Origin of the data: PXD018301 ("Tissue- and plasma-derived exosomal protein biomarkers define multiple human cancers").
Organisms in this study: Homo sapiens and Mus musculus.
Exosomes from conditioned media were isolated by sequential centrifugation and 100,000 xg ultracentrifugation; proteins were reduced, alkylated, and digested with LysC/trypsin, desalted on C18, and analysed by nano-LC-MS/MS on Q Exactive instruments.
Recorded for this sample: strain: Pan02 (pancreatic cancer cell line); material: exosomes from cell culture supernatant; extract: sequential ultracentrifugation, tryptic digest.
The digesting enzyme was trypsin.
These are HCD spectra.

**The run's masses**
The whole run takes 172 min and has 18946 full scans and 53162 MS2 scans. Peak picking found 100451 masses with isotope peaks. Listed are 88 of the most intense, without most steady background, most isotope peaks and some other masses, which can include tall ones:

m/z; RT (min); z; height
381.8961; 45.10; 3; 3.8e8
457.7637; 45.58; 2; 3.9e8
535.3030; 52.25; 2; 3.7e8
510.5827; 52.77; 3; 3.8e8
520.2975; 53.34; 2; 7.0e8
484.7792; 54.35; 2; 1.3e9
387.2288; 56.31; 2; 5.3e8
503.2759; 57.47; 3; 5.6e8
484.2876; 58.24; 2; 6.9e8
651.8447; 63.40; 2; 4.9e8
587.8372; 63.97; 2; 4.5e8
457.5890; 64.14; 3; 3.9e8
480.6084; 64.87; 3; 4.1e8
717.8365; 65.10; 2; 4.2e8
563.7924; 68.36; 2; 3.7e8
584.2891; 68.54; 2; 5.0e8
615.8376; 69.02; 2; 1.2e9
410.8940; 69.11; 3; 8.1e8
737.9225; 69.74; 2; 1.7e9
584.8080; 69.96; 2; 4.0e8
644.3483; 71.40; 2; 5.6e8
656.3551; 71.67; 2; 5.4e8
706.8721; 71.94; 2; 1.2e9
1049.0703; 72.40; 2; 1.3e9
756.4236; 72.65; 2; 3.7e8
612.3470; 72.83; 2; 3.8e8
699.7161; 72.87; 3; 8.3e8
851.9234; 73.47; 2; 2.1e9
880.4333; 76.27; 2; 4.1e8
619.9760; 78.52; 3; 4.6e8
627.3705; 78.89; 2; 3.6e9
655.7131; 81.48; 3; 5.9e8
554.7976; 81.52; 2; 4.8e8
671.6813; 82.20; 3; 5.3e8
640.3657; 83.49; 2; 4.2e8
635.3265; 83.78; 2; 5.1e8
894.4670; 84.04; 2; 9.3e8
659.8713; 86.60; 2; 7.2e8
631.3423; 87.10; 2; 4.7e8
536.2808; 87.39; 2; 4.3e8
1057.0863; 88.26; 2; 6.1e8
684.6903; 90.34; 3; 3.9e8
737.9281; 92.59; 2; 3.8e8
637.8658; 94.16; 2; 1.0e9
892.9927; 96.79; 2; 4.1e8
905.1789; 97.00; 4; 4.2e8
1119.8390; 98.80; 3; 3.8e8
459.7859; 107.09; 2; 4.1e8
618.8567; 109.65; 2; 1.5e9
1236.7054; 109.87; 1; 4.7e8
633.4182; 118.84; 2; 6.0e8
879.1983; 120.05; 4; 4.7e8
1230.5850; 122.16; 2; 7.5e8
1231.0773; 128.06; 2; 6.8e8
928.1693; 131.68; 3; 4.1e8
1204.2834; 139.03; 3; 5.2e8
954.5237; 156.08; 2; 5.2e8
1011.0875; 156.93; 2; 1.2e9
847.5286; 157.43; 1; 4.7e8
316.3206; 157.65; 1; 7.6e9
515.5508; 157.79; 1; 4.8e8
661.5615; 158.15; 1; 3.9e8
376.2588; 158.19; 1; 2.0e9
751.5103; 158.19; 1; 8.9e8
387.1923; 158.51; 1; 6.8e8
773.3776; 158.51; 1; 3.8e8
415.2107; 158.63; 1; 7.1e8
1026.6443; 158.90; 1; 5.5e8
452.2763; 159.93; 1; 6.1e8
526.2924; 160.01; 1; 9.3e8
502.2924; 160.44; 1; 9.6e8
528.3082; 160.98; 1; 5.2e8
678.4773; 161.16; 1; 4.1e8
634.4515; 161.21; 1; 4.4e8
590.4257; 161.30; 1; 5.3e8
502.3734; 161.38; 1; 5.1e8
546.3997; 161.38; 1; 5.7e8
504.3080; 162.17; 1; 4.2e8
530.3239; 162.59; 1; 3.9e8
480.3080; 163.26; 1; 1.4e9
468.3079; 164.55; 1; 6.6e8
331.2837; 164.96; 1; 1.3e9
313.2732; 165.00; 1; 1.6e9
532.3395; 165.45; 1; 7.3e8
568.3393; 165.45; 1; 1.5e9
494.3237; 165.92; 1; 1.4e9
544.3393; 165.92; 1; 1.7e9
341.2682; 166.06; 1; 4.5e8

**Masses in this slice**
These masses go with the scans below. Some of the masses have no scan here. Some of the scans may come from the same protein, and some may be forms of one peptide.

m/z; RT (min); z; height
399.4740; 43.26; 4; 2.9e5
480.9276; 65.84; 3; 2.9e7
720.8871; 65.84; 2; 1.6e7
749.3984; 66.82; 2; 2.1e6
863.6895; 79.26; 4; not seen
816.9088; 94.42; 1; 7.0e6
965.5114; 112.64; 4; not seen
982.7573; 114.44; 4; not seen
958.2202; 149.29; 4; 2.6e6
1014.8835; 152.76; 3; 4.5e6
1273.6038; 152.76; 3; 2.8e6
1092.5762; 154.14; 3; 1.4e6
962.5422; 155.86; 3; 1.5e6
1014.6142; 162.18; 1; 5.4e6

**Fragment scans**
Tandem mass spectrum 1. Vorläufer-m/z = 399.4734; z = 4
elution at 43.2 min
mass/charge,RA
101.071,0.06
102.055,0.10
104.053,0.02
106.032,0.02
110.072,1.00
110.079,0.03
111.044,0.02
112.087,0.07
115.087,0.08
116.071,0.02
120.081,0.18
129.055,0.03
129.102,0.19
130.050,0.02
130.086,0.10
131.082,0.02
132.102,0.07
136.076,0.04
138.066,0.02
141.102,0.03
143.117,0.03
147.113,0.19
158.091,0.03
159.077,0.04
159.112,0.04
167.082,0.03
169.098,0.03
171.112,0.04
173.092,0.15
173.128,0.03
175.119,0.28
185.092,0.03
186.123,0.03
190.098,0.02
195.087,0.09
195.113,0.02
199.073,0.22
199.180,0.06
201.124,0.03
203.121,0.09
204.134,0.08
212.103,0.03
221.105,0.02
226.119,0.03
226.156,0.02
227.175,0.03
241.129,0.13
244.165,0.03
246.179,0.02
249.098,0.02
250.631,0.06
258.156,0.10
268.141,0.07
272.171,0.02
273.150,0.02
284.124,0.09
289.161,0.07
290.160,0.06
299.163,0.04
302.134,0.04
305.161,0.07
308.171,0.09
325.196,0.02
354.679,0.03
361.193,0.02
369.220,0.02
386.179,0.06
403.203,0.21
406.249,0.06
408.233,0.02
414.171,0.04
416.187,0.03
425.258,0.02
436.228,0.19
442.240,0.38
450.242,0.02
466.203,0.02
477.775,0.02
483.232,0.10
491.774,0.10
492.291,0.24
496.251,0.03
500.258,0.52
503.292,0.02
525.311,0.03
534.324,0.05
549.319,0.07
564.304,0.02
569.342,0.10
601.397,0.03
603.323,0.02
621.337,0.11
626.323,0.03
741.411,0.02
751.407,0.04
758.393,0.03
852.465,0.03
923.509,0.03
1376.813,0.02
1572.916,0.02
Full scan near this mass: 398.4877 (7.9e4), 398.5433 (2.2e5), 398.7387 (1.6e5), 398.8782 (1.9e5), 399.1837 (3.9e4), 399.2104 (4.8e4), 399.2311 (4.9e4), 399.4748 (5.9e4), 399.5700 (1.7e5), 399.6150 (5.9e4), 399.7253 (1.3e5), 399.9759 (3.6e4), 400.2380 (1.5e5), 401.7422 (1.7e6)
Matched peaks: y1 +R = 175.12; y2 +N = 289.16; y3 +N = 403.20; y4 +P = 500.26; y4^2 = 250.63; y10^2 = 564.30; b2 +TR = 258.16; b5 +PLG = 525.31; b8^2 +SRD = 442.24; b9^2 +V = 491.77; y1-17 = 158.09; y3-17 = 386.18; y4-17 = 483.23; b2-17 = 241.13; GSRD internal = 416.19; PLGSRD internal = 626.32; imm(R-17) = 112.09
Best match: TRPLGSRDVLPNNR
Posterior probability: 99%
Alternatives: none close

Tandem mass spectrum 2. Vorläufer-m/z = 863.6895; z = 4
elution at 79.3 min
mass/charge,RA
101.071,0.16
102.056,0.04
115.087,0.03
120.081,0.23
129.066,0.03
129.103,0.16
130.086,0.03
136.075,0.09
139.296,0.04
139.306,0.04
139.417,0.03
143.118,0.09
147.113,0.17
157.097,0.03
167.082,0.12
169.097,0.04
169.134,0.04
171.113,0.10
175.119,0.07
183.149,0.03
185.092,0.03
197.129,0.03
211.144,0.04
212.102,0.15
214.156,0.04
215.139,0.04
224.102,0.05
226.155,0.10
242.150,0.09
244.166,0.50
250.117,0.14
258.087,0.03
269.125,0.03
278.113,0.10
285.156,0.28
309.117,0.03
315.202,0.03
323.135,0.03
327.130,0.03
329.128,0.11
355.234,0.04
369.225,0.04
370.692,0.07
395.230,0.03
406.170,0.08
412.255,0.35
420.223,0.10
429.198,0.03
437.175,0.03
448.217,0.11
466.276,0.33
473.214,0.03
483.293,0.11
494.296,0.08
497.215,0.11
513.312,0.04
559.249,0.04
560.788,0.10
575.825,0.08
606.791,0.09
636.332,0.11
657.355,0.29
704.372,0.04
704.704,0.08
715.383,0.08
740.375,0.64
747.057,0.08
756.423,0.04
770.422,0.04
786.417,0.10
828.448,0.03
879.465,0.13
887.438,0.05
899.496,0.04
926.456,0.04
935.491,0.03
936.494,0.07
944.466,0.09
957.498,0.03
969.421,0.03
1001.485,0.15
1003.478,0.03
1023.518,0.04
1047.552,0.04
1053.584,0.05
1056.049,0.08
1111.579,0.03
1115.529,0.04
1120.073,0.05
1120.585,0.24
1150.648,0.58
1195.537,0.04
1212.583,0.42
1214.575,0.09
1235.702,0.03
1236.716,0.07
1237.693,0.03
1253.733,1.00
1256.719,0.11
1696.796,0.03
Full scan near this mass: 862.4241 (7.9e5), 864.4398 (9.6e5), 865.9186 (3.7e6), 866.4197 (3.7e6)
Matched peaks: y1 +K = 147.11; y2 +P = 244.17; y3 +A = 315.20; y4 +P = 412.26; y5 +A = 483.29; y5^2 = 242.15; y7 +PC[Carbamidomethyl] = 740.38; y7^2 = 370.69; y8 +F = 887.44; y9 +G = 944.47; y10 +G = 1001.49; y11 +N = 1115.53; y12 +P = 1212.58; y12^2 = 606.79; b17^2 = 1056.05; b17^3 = 704.37; b18^3 +Q = 747.06; y1-18 = 129.10; y1-17 = 130.09; y2-18 = 226.16; y4-17 = 395.23; b2-17 = 269.13; b18-17^2 = 1111.58; PC[Carbamidomethyl]A internal = 329.13; ELGE internal = 429.20; PNGGF internal = 473.21; PC[Carbamidomethyl]APA internal = 497.22; imm(Q) = 101.07; imm(E) = 102.06; imm(F) = 120.08; b17^3 isotope = 704.70
Best match: REFKPRPREPFELGELEQPNGGFPC[Carbamidomethyl]APAPK via the M+1 peak
Posterior probability: 90%
Alternatives: none close

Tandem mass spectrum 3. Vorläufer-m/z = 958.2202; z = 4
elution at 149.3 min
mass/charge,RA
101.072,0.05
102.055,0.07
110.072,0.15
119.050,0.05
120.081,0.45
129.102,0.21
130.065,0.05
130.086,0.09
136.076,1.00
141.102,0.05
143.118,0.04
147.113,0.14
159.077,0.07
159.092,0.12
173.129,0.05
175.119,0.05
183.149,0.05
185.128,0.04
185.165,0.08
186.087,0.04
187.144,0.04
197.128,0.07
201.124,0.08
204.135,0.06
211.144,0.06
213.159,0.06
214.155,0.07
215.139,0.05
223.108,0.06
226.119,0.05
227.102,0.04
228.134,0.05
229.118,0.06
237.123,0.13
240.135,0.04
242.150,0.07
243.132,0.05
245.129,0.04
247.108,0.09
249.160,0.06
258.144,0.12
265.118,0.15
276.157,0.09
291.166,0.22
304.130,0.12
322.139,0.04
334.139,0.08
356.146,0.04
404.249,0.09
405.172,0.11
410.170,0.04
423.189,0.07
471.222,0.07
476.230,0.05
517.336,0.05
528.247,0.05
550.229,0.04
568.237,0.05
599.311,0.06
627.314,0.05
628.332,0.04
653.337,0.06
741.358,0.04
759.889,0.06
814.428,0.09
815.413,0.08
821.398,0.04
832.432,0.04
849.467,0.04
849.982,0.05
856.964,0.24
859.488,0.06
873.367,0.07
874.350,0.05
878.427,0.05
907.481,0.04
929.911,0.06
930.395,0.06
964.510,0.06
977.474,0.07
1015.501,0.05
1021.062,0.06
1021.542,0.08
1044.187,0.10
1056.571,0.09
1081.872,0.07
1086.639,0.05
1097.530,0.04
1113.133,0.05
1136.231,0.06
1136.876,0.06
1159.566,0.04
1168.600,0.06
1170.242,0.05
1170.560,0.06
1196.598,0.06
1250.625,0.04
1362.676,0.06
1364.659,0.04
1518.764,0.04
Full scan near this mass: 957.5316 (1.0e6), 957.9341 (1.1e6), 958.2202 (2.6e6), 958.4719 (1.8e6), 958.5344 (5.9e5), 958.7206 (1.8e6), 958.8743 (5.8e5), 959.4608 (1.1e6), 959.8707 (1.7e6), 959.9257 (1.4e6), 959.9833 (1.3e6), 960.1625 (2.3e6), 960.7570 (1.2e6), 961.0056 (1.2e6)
Matched peaks: y1 +K = 147.11; y2 +E = 276.16; y4 +AE = 476.23; y8 = 1021.54; y9 +F = 1168.60; y10^2 +H = 653.34; y11 +G = 1362.68; y13 +GV = 1518.76; y13^2 = 759.89; y25^3 = 977.47; y27^3 +SL = 1044.19; y28^3 +L = 1081.87; y29^3 +Y = 1136.23; b2 +AS = 159.08; b3 +Y = 322.14; b4 +T = 423.19; b11 = 1250.63; y1-18 = 129.10; y1-17 = 130.09; y2-18 = 258.14; y14-18^2 = 815.41; y16-18^2 = 907.48; b3-18 = 304.13; b4-18 = 405.17; b5-18 = 568.24; LS-28 internal = 173.13; AL internal = 185.13; LS internal = 201.12; LE-28 internal = 215.14; YT-28 internal = 237.12; LE internal = 243.13; YT-18 internal = 247.11; YT internal = 265.12; FFD internal = 410.17; imm(E) = 102.06; imm(H) = 110.07; imm(F) = 120.08; imm(Y) = 136.08
Best match: ASYTYLSLGFFFDRDDVALEGVGHFFRELAEEK via the M+1 peak
Posterior probability: 90%
Alternatives: none close

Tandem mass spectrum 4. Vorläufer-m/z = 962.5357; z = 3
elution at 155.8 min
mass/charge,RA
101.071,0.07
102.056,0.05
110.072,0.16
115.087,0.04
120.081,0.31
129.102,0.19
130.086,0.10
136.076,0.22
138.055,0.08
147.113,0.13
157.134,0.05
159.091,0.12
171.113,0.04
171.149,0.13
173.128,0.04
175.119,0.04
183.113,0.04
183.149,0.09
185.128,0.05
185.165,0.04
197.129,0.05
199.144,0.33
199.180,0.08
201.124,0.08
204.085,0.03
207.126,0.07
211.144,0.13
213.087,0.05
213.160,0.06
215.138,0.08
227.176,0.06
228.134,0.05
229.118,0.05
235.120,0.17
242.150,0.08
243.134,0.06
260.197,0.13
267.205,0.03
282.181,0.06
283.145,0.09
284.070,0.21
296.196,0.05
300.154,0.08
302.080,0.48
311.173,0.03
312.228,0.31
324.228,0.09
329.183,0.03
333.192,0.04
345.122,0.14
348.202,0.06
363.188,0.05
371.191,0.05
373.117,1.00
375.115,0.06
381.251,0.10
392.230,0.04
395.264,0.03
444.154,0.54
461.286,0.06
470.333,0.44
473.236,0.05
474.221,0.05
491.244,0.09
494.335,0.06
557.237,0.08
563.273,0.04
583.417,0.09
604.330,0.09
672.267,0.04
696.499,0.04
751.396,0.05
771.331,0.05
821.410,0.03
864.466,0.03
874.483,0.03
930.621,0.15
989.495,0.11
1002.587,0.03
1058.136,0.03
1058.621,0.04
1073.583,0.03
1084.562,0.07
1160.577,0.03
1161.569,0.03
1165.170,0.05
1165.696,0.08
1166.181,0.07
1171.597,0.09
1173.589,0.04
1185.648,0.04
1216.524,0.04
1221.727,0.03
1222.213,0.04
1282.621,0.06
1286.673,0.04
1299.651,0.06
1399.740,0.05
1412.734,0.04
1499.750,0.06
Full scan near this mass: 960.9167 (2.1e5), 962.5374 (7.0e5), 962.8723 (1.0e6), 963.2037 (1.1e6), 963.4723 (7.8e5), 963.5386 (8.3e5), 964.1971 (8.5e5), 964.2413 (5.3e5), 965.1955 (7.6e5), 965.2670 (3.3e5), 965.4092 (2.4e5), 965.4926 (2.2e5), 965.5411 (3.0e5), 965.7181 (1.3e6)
Matched peaks: y1 +K = 147.11; y2 +L = 260.20; y4 +PL = 470.33; y5 +L = 583.42; y6 +L = 696.50; y8 +PH = 930.62; y18^2 = 1058.14; y21^2 +LDV = 1221.73; b3 +C[Pyro-carbamidomethyl]SA = 302.08; b4 +A = 373.12; b5 +A = 444.15; b6 +L = 557.24; b7 +D = 672.27; b8 +V = 771.33; y1-18 = 129.10; y1-17 = 130.09; b3-18 = 284.07; a4 = 345.12; AL-28 internal = 157.13; LP-28 internal = 183.15; AL internal = 185.13; VL-28 internal = 185.17; LL-28 internal = 199.18; LD-28 internal = 201.12; PH-28 internal = 207.13; LP internal = 211.14; VL internal = 213.16; EL-28 internal = 215.14; LL internal = 227.18; LD internal = 229.12; PH internal = 235.12; EL internal = 243.13; ALD internal = 300.15; LLP internal = 324.23; LPH internal = 348.20; AALD internal = 371.19; LLPH internal = 461.29; imm(E) = 102.06; imm(H) = 110.07; imm(F) = 120.08
Best match: C[Pyro-carbamidomethyl]SAAALDVLANVFREELLPHLLPLLK
Posterior probability: 40%
Alternatives: none of these (60%)

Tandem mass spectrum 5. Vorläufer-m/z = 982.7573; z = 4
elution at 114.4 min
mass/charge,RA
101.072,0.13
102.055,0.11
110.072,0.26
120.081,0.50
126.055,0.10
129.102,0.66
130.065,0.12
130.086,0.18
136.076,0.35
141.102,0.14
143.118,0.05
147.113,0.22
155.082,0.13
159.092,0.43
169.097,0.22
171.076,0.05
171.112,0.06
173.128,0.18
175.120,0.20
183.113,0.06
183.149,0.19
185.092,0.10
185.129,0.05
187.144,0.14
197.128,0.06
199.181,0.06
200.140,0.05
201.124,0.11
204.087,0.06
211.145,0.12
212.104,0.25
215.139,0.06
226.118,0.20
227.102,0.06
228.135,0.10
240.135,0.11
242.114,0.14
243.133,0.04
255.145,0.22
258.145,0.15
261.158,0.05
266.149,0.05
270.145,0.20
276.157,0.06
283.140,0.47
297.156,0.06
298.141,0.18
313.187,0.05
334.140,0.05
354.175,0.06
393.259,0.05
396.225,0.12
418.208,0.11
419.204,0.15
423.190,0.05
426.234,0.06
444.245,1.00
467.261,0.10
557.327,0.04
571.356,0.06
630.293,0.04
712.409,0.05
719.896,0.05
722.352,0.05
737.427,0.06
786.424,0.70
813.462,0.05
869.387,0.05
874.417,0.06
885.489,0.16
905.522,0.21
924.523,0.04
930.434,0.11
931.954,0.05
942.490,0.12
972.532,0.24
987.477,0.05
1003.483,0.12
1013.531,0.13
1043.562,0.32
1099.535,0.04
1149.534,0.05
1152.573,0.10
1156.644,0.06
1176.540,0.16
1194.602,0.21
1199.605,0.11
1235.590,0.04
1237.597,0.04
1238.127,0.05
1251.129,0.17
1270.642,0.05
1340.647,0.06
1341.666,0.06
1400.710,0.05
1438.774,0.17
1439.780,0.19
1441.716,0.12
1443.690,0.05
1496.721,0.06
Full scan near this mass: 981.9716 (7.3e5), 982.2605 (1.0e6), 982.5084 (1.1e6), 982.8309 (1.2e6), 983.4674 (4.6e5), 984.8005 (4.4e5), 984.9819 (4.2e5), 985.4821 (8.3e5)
Matched peaks: y1 +R = 175.12; y6 = 786.42; y7 +V = 885.49; y8 +S = 972.53; y9 +A = 1043.56; y10 +I = 1156.64; y14 = 1438.77; y14^2 = 719.90; b2 +LP = 211.15; b4 +AN = 396.23; b18^2 = 930.43; b30^2 = 1441.72; y4-18 = 557.33; b22-18^2 = 1099.54; b24-18^2 = 1199.61; b25-17^2 = 1235.59; b28-18^2 = 1340.65; a2 = 183.15; PGG internal = 212.10; APG internal = 226.12; ASV-18 internal = 240.14; GPS internal = 242.11; ASV internal = 258.15; PAN internal = 283.14; GAIA internal = 313.19; PGGAIA internal = 467.26; imm(Q) = 101.07; imm(Y) = 136.08; imm(W) = 159.09; y14 isotope = 1439.78
Best match: LPANQYTWSSRGPSADGALGVSISAPGGAIASVPNWTLR via the M+3 peak
Posterior probability: 90%
Alternatives: none close

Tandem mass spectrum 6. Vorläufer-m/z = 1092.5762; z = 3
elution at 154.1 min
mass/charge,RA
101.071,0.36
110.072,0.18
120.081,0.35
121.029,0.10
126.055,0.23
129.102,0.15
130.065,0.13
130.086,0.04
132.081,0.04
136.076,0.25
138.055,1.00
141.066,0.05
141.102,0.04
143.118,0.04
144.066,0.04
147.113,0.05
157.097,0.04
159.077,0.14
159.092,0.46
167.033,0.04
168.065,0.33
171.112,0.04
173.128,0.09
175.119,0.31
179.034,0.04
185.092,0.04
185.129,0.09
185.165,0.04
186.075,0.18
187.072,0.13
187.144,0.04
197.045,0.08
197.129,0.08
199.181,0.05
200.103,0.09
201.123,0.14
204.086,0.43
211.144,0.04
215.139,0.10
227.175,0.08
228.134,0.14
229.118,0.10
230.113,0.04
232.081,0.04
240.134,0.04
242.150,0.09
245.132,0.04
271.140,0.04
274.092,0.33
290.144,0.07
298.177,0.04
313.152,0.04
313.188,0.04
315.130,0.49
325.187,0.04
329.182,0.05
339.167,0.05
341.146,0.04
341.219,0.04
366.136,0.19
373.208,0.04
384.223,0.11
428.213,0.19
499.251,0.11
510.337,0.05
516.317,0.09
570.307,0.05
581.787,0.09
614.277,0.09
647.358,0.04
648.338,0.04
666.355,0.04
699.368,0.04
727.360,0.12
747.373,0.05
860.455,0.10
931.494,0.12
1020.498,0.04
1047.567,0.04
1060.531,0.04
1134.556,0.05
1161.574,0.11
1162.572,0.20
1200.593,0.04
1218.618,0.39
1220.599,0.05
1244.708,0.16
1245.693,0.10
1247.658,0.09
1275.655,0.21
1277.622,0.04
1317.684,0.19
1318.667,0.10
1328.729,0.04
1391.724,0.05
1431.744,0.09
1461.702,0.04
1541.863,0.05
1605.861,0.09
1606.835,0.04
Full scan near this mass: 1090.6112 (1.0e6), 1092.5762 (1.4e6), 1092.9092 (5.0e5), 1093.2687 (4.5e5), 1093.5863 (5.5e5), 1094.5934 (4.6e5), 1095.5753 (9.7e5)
Matched peaks: y1 +R = 175.12; y2 +D = 290.14; y4 +LL = 516.32; y5 +M = 647.36; y8 +NGL = 931.49; y9 +E = 1060.53; y10 +T = 1161.57; y11 +G = 1218.62; y12 +V = 1317.68; b6 = 747.37; b7 +L = 860.46; b8 +C[Carbamidomethyl] = 1020.50; b10 +AA = 1162.57; b10^2 = 581.79; b11 +L = 1275.66; b12 +W = 1461.70; y11-18 = 1200.59; a11 = 1247.66; GVN internal = 271.14; NLL internal = 341.22; GVNL internal = 384.22; imm(F) = 120.08; imm(W) = 159.09
Best match: RFNSEILC[Carbamidomethyl]AALWGVNLLVGTENGLMLLDR via the M+1 peak
Posterior probability: 95%
Alternatives: none close

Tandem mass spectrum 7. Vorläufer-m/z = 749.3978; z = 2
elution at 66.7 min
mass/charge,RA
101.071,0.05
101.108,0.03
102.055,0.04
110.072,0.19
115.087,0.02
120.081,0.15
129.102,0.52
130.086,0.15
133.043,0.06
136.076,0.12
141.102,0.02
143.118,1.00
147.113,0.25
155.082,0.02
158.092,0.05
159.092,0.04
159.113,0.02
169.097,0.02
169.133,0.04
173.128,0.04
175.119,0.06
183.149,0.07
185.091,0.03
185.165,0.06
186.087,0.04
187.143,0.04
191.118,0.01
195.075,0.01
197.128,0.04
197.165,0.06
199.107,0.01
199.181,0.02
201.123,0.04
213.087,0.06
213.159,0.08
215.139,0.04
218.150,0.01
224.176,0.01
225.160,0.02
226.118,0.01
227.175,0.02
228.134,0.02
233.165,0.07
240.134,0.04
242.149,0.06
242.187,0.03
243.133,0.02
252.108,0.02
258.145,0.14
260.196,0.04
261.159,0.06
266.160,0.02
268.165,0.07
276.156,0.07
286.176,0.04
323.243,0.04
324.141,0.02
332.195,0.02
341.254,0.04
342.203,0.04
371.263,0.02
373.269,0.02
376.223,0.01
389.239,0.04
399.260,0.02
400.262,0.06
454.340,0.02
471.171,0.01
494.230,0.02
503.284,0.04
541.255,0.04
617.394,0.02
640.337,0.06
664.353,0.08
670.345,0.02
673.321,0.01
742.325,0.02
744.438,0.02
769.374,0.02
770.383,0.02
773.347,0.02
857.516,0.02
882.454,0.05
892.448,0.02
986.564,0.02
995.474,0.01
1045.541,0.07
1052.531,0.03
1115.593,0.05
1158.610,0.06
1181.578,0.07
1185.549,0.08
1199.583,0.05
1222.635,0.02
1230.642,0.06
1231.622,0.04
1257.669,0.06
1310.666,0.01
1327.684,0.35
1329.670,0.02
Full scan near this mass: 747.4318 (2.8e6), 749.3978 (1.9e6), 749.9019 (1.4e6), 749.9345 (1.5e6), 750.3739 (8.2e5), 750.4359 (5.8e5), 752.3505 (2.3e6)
Matched peaks: y1 +K = 147.11; y2 +E = 276.16; y3 +L = 389.24; y6 +RQA = 744.44; y7 +L = 857.52; y8 +E = 986.56; y9 +E = 1115.59; y10 +D = 1230.64; y11 +P = 1327.68; y11^2 = 664.35; b2 +[Carbamidomethyl]-IP = 268.17; b10 = 1222.64; y1-18 = 129.10; y1-17 = 130.09; y2-18 = 258.15; y11-17 = 1310.67; b4-18 = 494.23; b7-18 = 892.45; a1 = 143.12; PDEE internal = 471.17; imm(Q) = 101.07; imm(K) = 101.11; imm(E) = 102.06
Best match: [Carbamidomethyl]-IPDEELRQALEK
Posterior probability: 90%
Alternatives: none close

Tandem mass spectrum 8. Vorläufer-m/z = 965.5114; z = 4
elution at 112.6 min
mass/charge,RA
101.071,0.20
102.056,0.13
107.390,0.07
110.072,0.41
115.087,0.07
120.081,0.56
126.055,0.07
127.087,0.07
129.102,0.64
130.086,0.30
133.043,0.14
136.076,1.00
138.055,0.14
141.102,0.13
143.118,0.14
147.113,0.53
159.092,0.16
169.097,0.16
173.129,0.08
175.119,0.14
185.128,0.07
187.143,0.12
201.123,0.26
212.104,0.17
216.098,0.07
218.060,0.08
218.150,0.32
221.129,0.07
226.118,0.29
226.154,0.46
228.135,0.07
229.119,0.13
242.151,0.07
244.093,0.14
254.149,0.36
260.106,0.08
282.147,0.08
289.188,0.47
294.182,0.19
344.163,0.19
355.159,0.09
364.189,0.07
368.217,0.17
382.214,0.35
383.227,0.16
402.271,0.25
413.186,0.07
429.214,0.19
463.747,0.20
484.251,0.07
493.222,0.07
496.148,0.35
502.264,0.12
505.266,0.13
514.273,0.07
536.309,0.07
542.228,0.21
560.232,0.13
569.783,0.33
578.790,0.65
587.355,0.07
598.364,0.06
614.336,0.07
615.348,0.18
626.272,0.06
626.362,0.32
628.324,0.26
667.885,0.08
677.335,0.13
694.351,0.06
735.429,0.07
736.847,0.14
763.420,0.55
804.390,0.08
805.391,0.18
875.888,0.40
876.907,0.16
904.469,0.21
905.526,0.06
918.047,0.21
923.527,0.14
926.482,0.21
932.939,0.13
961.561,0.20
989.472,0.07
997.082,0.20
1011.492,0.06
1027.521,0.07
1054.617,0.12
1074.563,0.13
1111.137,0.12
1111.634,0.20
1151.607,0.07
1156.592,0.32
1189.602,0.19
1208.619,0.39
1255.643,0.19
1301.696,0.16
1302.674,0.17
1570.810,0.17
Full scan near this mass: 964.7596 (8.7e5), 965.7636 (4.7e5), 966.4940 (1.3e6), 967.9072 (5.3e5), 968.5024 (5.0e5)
Matched peaks: y1 +K = 147.11; y2 +A = 218.15; y3 +A = 289.19; y4 +I = 402.27; y18^2 = 918.05; y19^2 +S = 961.56; y20^2 +A = 997.08; y22^2 +DI = 1111.14; b6 = 626.36; b7 +H = 763.42; b7^2 = 382.21; b8 +Y = 926.48; b8^2 = 463.75; b9 +T = 1027.52; b9^2 = 514.27; b10^2 +E = 578.79; b11 +V = 1255.64; b11^2 = 628.32; b13^2 +C[Carbamidomethyl]G = 736.85; b15^2 +YD = 875.89; y1-18 = 129.10; y1-17 = 130.09; y2-17 = 201.12; b9-18^2 = 505.27; b10-18^2 = 569.78; a2 = 143.12; a6 = 598.36; a7 = 735.43; IA internal = 185.13; PN internal = 212.10; C[Carbamidomethyl]G internal = 218.06; AGP internal = 226.12; EV internal = 229.12; VC[Carbamidomethyl] internal = 260.11; PITA internal = 383.23; C[Carbamidomethyl]GYD internal = 496.15; imm(E) = 102.06; imm(H) = 110.07; imm(F) = 120.08; imm(C(cam)) = 133.04; imm(Y) = 136.08; y22^2 isotope = 1111.63
Best match: GLREGLHYTEVC[Carbamidomethyl]GYDIASPNAGPLFRVPITAVIAAK via the M+3 peak
Posterior probability: 90%
Alternatives: none close

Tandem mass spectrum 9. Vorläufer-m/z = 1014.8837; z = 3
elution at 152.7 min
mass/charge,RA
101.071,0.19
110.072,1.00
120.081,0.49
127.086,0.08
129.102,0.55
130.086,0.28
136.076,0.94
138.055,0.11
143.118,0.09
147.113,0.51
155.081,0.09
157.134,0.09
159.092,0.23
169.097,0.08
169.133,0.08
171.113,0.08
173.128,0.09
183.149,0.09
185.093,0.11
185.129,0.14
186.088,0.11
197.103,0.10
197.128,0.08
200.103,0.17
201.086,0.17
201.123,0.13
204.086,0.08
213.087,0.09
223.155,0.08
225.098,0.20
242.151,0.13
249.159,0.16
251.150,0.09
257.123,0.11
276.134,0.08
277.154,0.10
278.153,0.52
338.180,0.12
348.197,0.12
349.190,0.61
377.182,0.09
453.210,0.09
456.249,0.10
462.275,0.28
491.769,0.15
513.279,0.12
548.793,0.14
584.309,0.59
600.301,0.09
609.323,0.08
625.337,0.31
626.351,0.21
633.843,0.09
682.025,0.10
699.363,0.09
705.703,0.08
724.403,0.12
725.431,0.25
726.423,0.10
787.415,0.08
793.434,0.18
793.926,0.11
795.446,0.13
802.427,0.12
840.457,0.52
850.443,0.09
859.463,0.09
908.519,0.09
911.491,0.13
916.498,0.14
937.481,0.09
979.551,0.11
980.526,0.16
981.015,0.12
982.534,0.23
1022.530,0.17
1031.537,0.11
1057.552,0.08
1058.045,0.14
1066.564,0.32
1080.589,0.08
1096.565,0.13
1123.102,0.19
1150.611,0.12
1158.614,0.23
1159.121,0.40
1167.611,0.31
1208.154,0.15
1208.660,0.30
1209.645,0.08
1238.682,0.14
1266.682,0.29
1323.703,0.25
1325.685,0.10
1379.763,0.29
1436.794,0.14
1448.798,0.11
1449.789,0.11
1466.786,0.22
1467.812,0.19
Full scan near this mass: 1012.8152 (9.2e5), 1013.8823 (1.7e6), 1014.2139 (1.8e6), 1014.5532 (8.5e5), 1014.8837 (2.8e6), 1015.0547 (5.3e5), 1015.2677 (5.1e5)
Matched peaks: y1 +K = 147.11; y2 +M = 278.15; y3 +A = 349.19; y4 +I = 462.28; y5 +Y = 625.34; y6 +V = 724.40; y7 +A = 795.45; y8 +L = 908.52; y9 +A = 979.55; y11 +QT = 1208.66; y12 +D = 1323.70; y13 +I = 1436.79; y14^2 +H = 787.42; b4 = 513.28; b5 +I = 626.35; b6 +V = 725.43; b7 +D = 840.46; b8 +A = 911.49; b8^2 = 456.25; b9 +A = 982.53; b9^2 = 491.77; b10 +N = 1096.57; b10^2 = 548.79; b11 +A = 1167.61; b11^2 = 584.31; b12 +V = 1266.68; b12^2 = 633.84; b13 +I = 1379.76; b14 +S = 1466.79; b15^2 +H = 802.43; b17^2 +ID = 916.50; b18^2 +Q = 980.53; b20^2 +TA = 1066.56; b21^2 +L = 1123.10; b22^2 +A = 1158.61; b23^2 +V = 1208.15; y1-18 = 129.10; y1-17 = 130.09; b2-17^2 = 127.09; b14-18 = 1448.80; b14-17 = 1449.79; b15-18^2 = 793.43; b15-17^2 = 793.93; b16-17^2 = 850.44; b19-17^2 = 1022.53; b20-18^2 = 1057.55; b20-17^2 = 1058.05; a12 = 1238.68; AV-28 internal = 143.12; AL-28 internal = 157.13; AV internal = 171.11; IS-28 internal = 173.13; AL internal = 185.13; AN internal = 186.09; SH-28 internal = 197.10; IS internal = 201.12; HI-28 internal = 223.16; SH internal = 225.10; YI-28 internal = 249.16; HI internal = 251.15; AAN internal = 257.12; YI internal = 277.15; ISH internal = 338.18; SHID internal = 453.21; imm(Q) = 101.07; imm(H) = 110.07; imm(Y) = 136.08; b22^2 isotope = 1159.12
Best match: RLNEIVDAANAVISHIDQTALAVYIAMK via the M+3 peak
Posterior probability: 99%
Alternatives: none close

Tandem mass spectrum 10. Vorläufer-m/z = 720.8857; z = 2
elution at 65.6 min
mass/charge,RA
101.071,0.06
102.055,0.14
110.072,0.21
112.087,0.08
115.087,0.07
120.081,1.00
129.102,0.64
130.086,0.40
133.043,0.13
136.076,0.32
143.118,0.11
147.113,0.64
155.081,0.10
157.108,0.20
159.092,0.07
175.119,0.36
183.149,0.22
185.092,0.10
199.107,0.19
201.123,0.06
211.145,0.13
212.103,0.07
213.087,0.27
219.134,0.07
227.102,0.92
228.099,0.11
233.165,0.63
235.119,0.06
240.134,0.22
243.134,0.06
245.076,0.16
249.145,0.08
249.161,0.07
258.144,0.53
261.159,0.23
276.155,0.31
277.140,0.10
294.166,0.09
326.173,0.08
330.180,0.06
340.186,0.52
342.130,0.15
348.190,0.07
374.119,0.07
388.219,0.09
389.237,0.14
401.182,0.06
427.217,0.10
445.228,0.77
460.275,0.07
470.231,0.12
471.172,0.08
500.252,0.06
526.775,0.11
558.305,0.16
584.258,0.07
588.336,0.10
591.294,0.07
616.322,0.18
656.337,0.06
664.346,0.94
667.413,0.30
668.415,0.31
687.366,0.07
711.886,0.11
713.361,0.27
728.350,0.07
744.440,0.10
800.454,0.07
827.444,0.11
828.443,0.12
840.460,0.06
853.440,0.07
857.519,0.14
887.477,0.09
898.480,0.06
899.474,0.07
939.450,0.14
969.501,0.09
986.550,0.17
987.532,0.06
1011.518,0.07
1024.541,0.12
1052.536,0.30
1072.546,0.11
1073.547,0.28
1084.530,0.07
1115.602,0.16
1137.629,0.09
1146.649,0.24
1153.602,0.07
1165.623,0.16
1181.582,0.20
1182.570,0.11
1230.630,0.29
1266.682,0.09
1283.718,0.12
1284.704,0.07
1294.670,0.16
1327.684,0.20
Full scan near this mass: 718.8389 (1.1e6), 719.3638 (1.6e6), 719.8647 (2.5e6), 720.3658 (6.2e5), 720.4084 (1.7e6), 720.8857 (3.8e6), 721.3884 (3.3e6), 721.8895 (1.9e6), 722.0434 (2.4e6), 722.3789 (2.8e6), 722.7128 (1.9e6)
Compared with scan 7, the neutral mass is about 57.02 Da lighter. Shared peaks include that scan's y3, y6, y7, y8, y9, y10, y11 and y11^2. Shifted by that mass: that scan's b2 to 211.15, b10 to 1165.62.
Matched peaks: y1 +K = 147.11; y2 +E = 276.16; y3 +L = 389.24; y4 +A = 460.28; y5 +Q = 588.34; y6 +R = 744.44; y7 +L = 857.52; y8 +E = 986.55; y9 +E = 1115.60; y9^2 = 558.31; y10 +D = 1230.63; y11 +P = 1327.68; y11^2 = 664.35; b2 +IP = 211.15; b3 +D = 326.17; b5 +EE = 584.26; b7 +LR = 853.44; b7^2 = 427.22; b9 +QA = 1052.54; b9^2 = 526.78; b10 +L = 1165.62; b11 +E = 1294.67; y1-18 = 129.10; y1-17 = 130.09; y2-18 = 258.14; a2 = 183.15; a9 = 1024.54; a10 = 1137.63; precursor-18^2 = 711.89; PDE internal = 342.13; DEE internal = 374.12; PDEE internal = 471.17; imm(Q) = 101.07; imm(E) = 102.06; imm(R-17) = 112.09
Best match: IPDEELRQALEK
Posterior probability: 99%
Alternatives: none close

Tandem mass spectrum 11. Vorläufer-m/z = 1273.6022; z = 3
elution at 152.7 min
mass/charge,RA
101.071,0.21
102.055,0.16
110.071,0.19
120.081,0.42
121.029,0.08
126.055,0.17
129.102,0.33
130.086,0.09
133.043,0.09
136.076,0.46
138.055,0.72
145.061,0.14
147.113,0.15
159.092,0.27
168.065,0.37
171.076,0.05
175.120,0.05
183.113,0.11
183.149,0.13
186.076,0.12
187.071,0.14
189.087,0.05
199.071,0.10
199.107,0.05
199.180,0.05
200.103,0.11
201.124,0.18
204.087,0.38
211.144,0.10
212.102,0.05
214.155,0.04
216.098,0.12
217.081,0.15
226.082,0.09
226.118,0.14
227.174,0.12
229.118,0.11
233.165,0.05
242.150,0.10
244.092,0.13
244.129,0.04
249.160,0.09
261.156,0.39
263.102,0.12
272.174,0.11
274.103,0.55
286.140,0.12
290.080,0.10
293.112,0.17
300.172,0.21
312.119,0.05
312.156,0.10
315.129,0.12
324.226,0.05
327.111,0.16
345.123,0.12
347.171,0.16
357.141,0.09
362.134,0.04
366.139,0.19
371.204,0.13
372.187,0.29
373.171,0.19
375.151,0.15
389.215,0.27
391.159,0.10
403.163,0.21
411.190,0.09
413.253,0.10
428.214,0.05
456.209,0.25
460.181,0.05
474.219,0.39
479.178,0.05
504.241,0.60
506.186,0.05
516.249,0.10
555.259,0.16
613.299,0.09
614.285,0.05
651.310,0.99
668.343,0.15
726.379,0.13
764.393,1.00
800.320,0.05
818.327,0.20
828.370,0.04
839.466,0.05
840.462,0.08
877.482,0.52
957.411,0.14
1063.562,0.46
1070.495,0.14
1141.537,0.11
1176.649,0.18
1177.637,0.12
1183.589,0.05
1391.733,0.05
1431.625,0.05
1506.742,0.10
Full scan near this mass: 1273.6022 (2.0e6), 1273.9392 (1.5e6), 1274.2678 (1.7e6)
Matched peaks: y1 +K = 147.11; y2 +N = 261.16; y3 +Q = 389.22; y4 +D = 504.24; y5 +F = 651.31; y6 +I = 764.39; y7 +I = 877.48; y8 +W = 1063.56; y9 +L = 1176.65; y11 +SQ = 1391.73; y12 +D = 1506.74; b2 +SG = 145.06; b3 +E = 274.10; b4 +V = 373.17; b5 +T = 474.22; b8 +PSC[Carbamidomethyl] = 818.33; y1-18 = 129.10; y1-17 = 130.09; y2-17 = 244.13; y3-18 = 371.20; y3-17 = 372.19; b5-18 = 456.21; b8-18 = 800.32; VT-18 internal = 183.11; PL-28 internal = 183.15; GE internal = 187.07; ES-28 internal = 189.09; ES-18 internal = 199.07; TP internal = 199.11; LL-28 internal = 199.18; VT internal = 201.12; PL internal = 211.14; QL-28 internal = 214.16; SQ internal = 216.10; ES internal = 217.08; LL internal = 227.17; EV internal = 229.12; QL internal = 242.15; DQ internal = 244.09; FD internal = 263.10; LW-28 internal = 272.17; GEV internal = 286.14; C[Carbamidomethyl]E internal = 290.08; YE internal = 293.11; LW internal = 300.17; PLL internal = 324.23; PSC[Carbamidomethyl]-18 internal = 327.11; PSC[Carbamidomethyl] internal = 345.12; FDQ internal = 391.16; LC[Carbamidomethyl]E internal = 403.16; LWI internal = 413.25; SEFD internal = 479.18; LLC[Carbamidomethyl]E internal = 516.25; PSC[Carbamidomethyl]PL internal = 555.26; PLLC[Carbamidomethyl]E internal = 613.30; PSC[Carbamidomethyl]PLL internal = 668.34; imm(Q) = 101.07; imm(E) = 102.06; imm(F) = 120.08; imm(C(cam)) = 133.04; imm(Y) = 136.08; imm(W) = 159.09
Best match: SGEVTPSC[Carbamidomethyl]PLLC[Carbamidomethyl]ELLYESEFDSQLWIIFDQNK via the M+1 peak
Posterior probability: 99%
Alternatives: none close

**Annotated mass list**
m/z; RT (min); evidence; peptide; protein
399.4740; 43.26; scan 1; TRPLGSRDVLPNNR; Tpp2
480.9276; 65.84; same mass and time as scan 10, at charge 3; IPDEELRQALEK; Sh3gl1 (or a close relative)
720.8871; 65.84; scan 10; IPDEELRQALEK; Sh3gl1 (or a close relative)
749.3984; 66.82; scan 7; [Carbamidomethyl]-IPDEELRQALEK; Sh3gl1 (or a close relative)
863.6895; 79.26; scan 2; REFKPRPREPFELGELEQPNGGFPC[Carbamidomethyl]APAPK via the M+1 peak; Sh3gl1
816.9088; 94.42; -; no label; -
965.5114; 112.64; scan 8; GLREGLHYTEVC[Carbamidomethyl]GYDIASPNAGPLFRVPITAVIAAK via the M+3 peak; Tpp2
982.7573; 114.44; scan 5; LPANQYTWSSRGPSADGALGVSISAPGGAIASVPNWTLR via the M+3 peak; Tpp2
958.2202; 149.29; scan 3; ASYTYLSLGFFFDRDDVALEGVGHFFRELAEEK via the M+1 peak; Ftl1
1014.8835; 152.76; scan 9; RLNEIVDAANAVISHIDQTALAVYIAMK via the M+3 peak; Tpp2
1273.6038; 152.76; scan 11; SGEVTPSC[Carbamidomethyl]PLLC[Carbamidomethyl]ELLYESEFDSQLWIIFDQNK via the M+1 peak; Tpp2
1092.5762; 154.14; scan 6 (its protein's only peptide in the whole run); RFNSEILC[Carbamidomethyl]AALWGVNLLVGTENGLMLLDR via the M+1 peak; Mink1 (or a close relative) (rests on one peptide)
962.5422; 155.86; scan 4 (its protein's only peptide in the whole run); C[Pyro-carbamidomethyl]SAAALDVLANVFREELLPHLLPLLK (only a guess); Tnpo2, if the peptide is right (rests on one peptide)
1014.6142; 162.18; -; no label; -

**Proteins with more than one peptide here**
- Scans 1, 5, 8, 9 and 11: 5 peptides of Tripeptidyl-peptidase 2 (Tpp2, Q64514). These scans cover residues 402-440, 603-638, 804-817, 833-864 and 1085-1112 of its 1262 residues.
- Scans 2, 7 and 10: 2 peptides of Endophilin-A2 (Sh3gl1, Q62419). These scans cover residues 178-189 and 253-282 of its 368 residues. 1 of the peptides could also come from a close relative.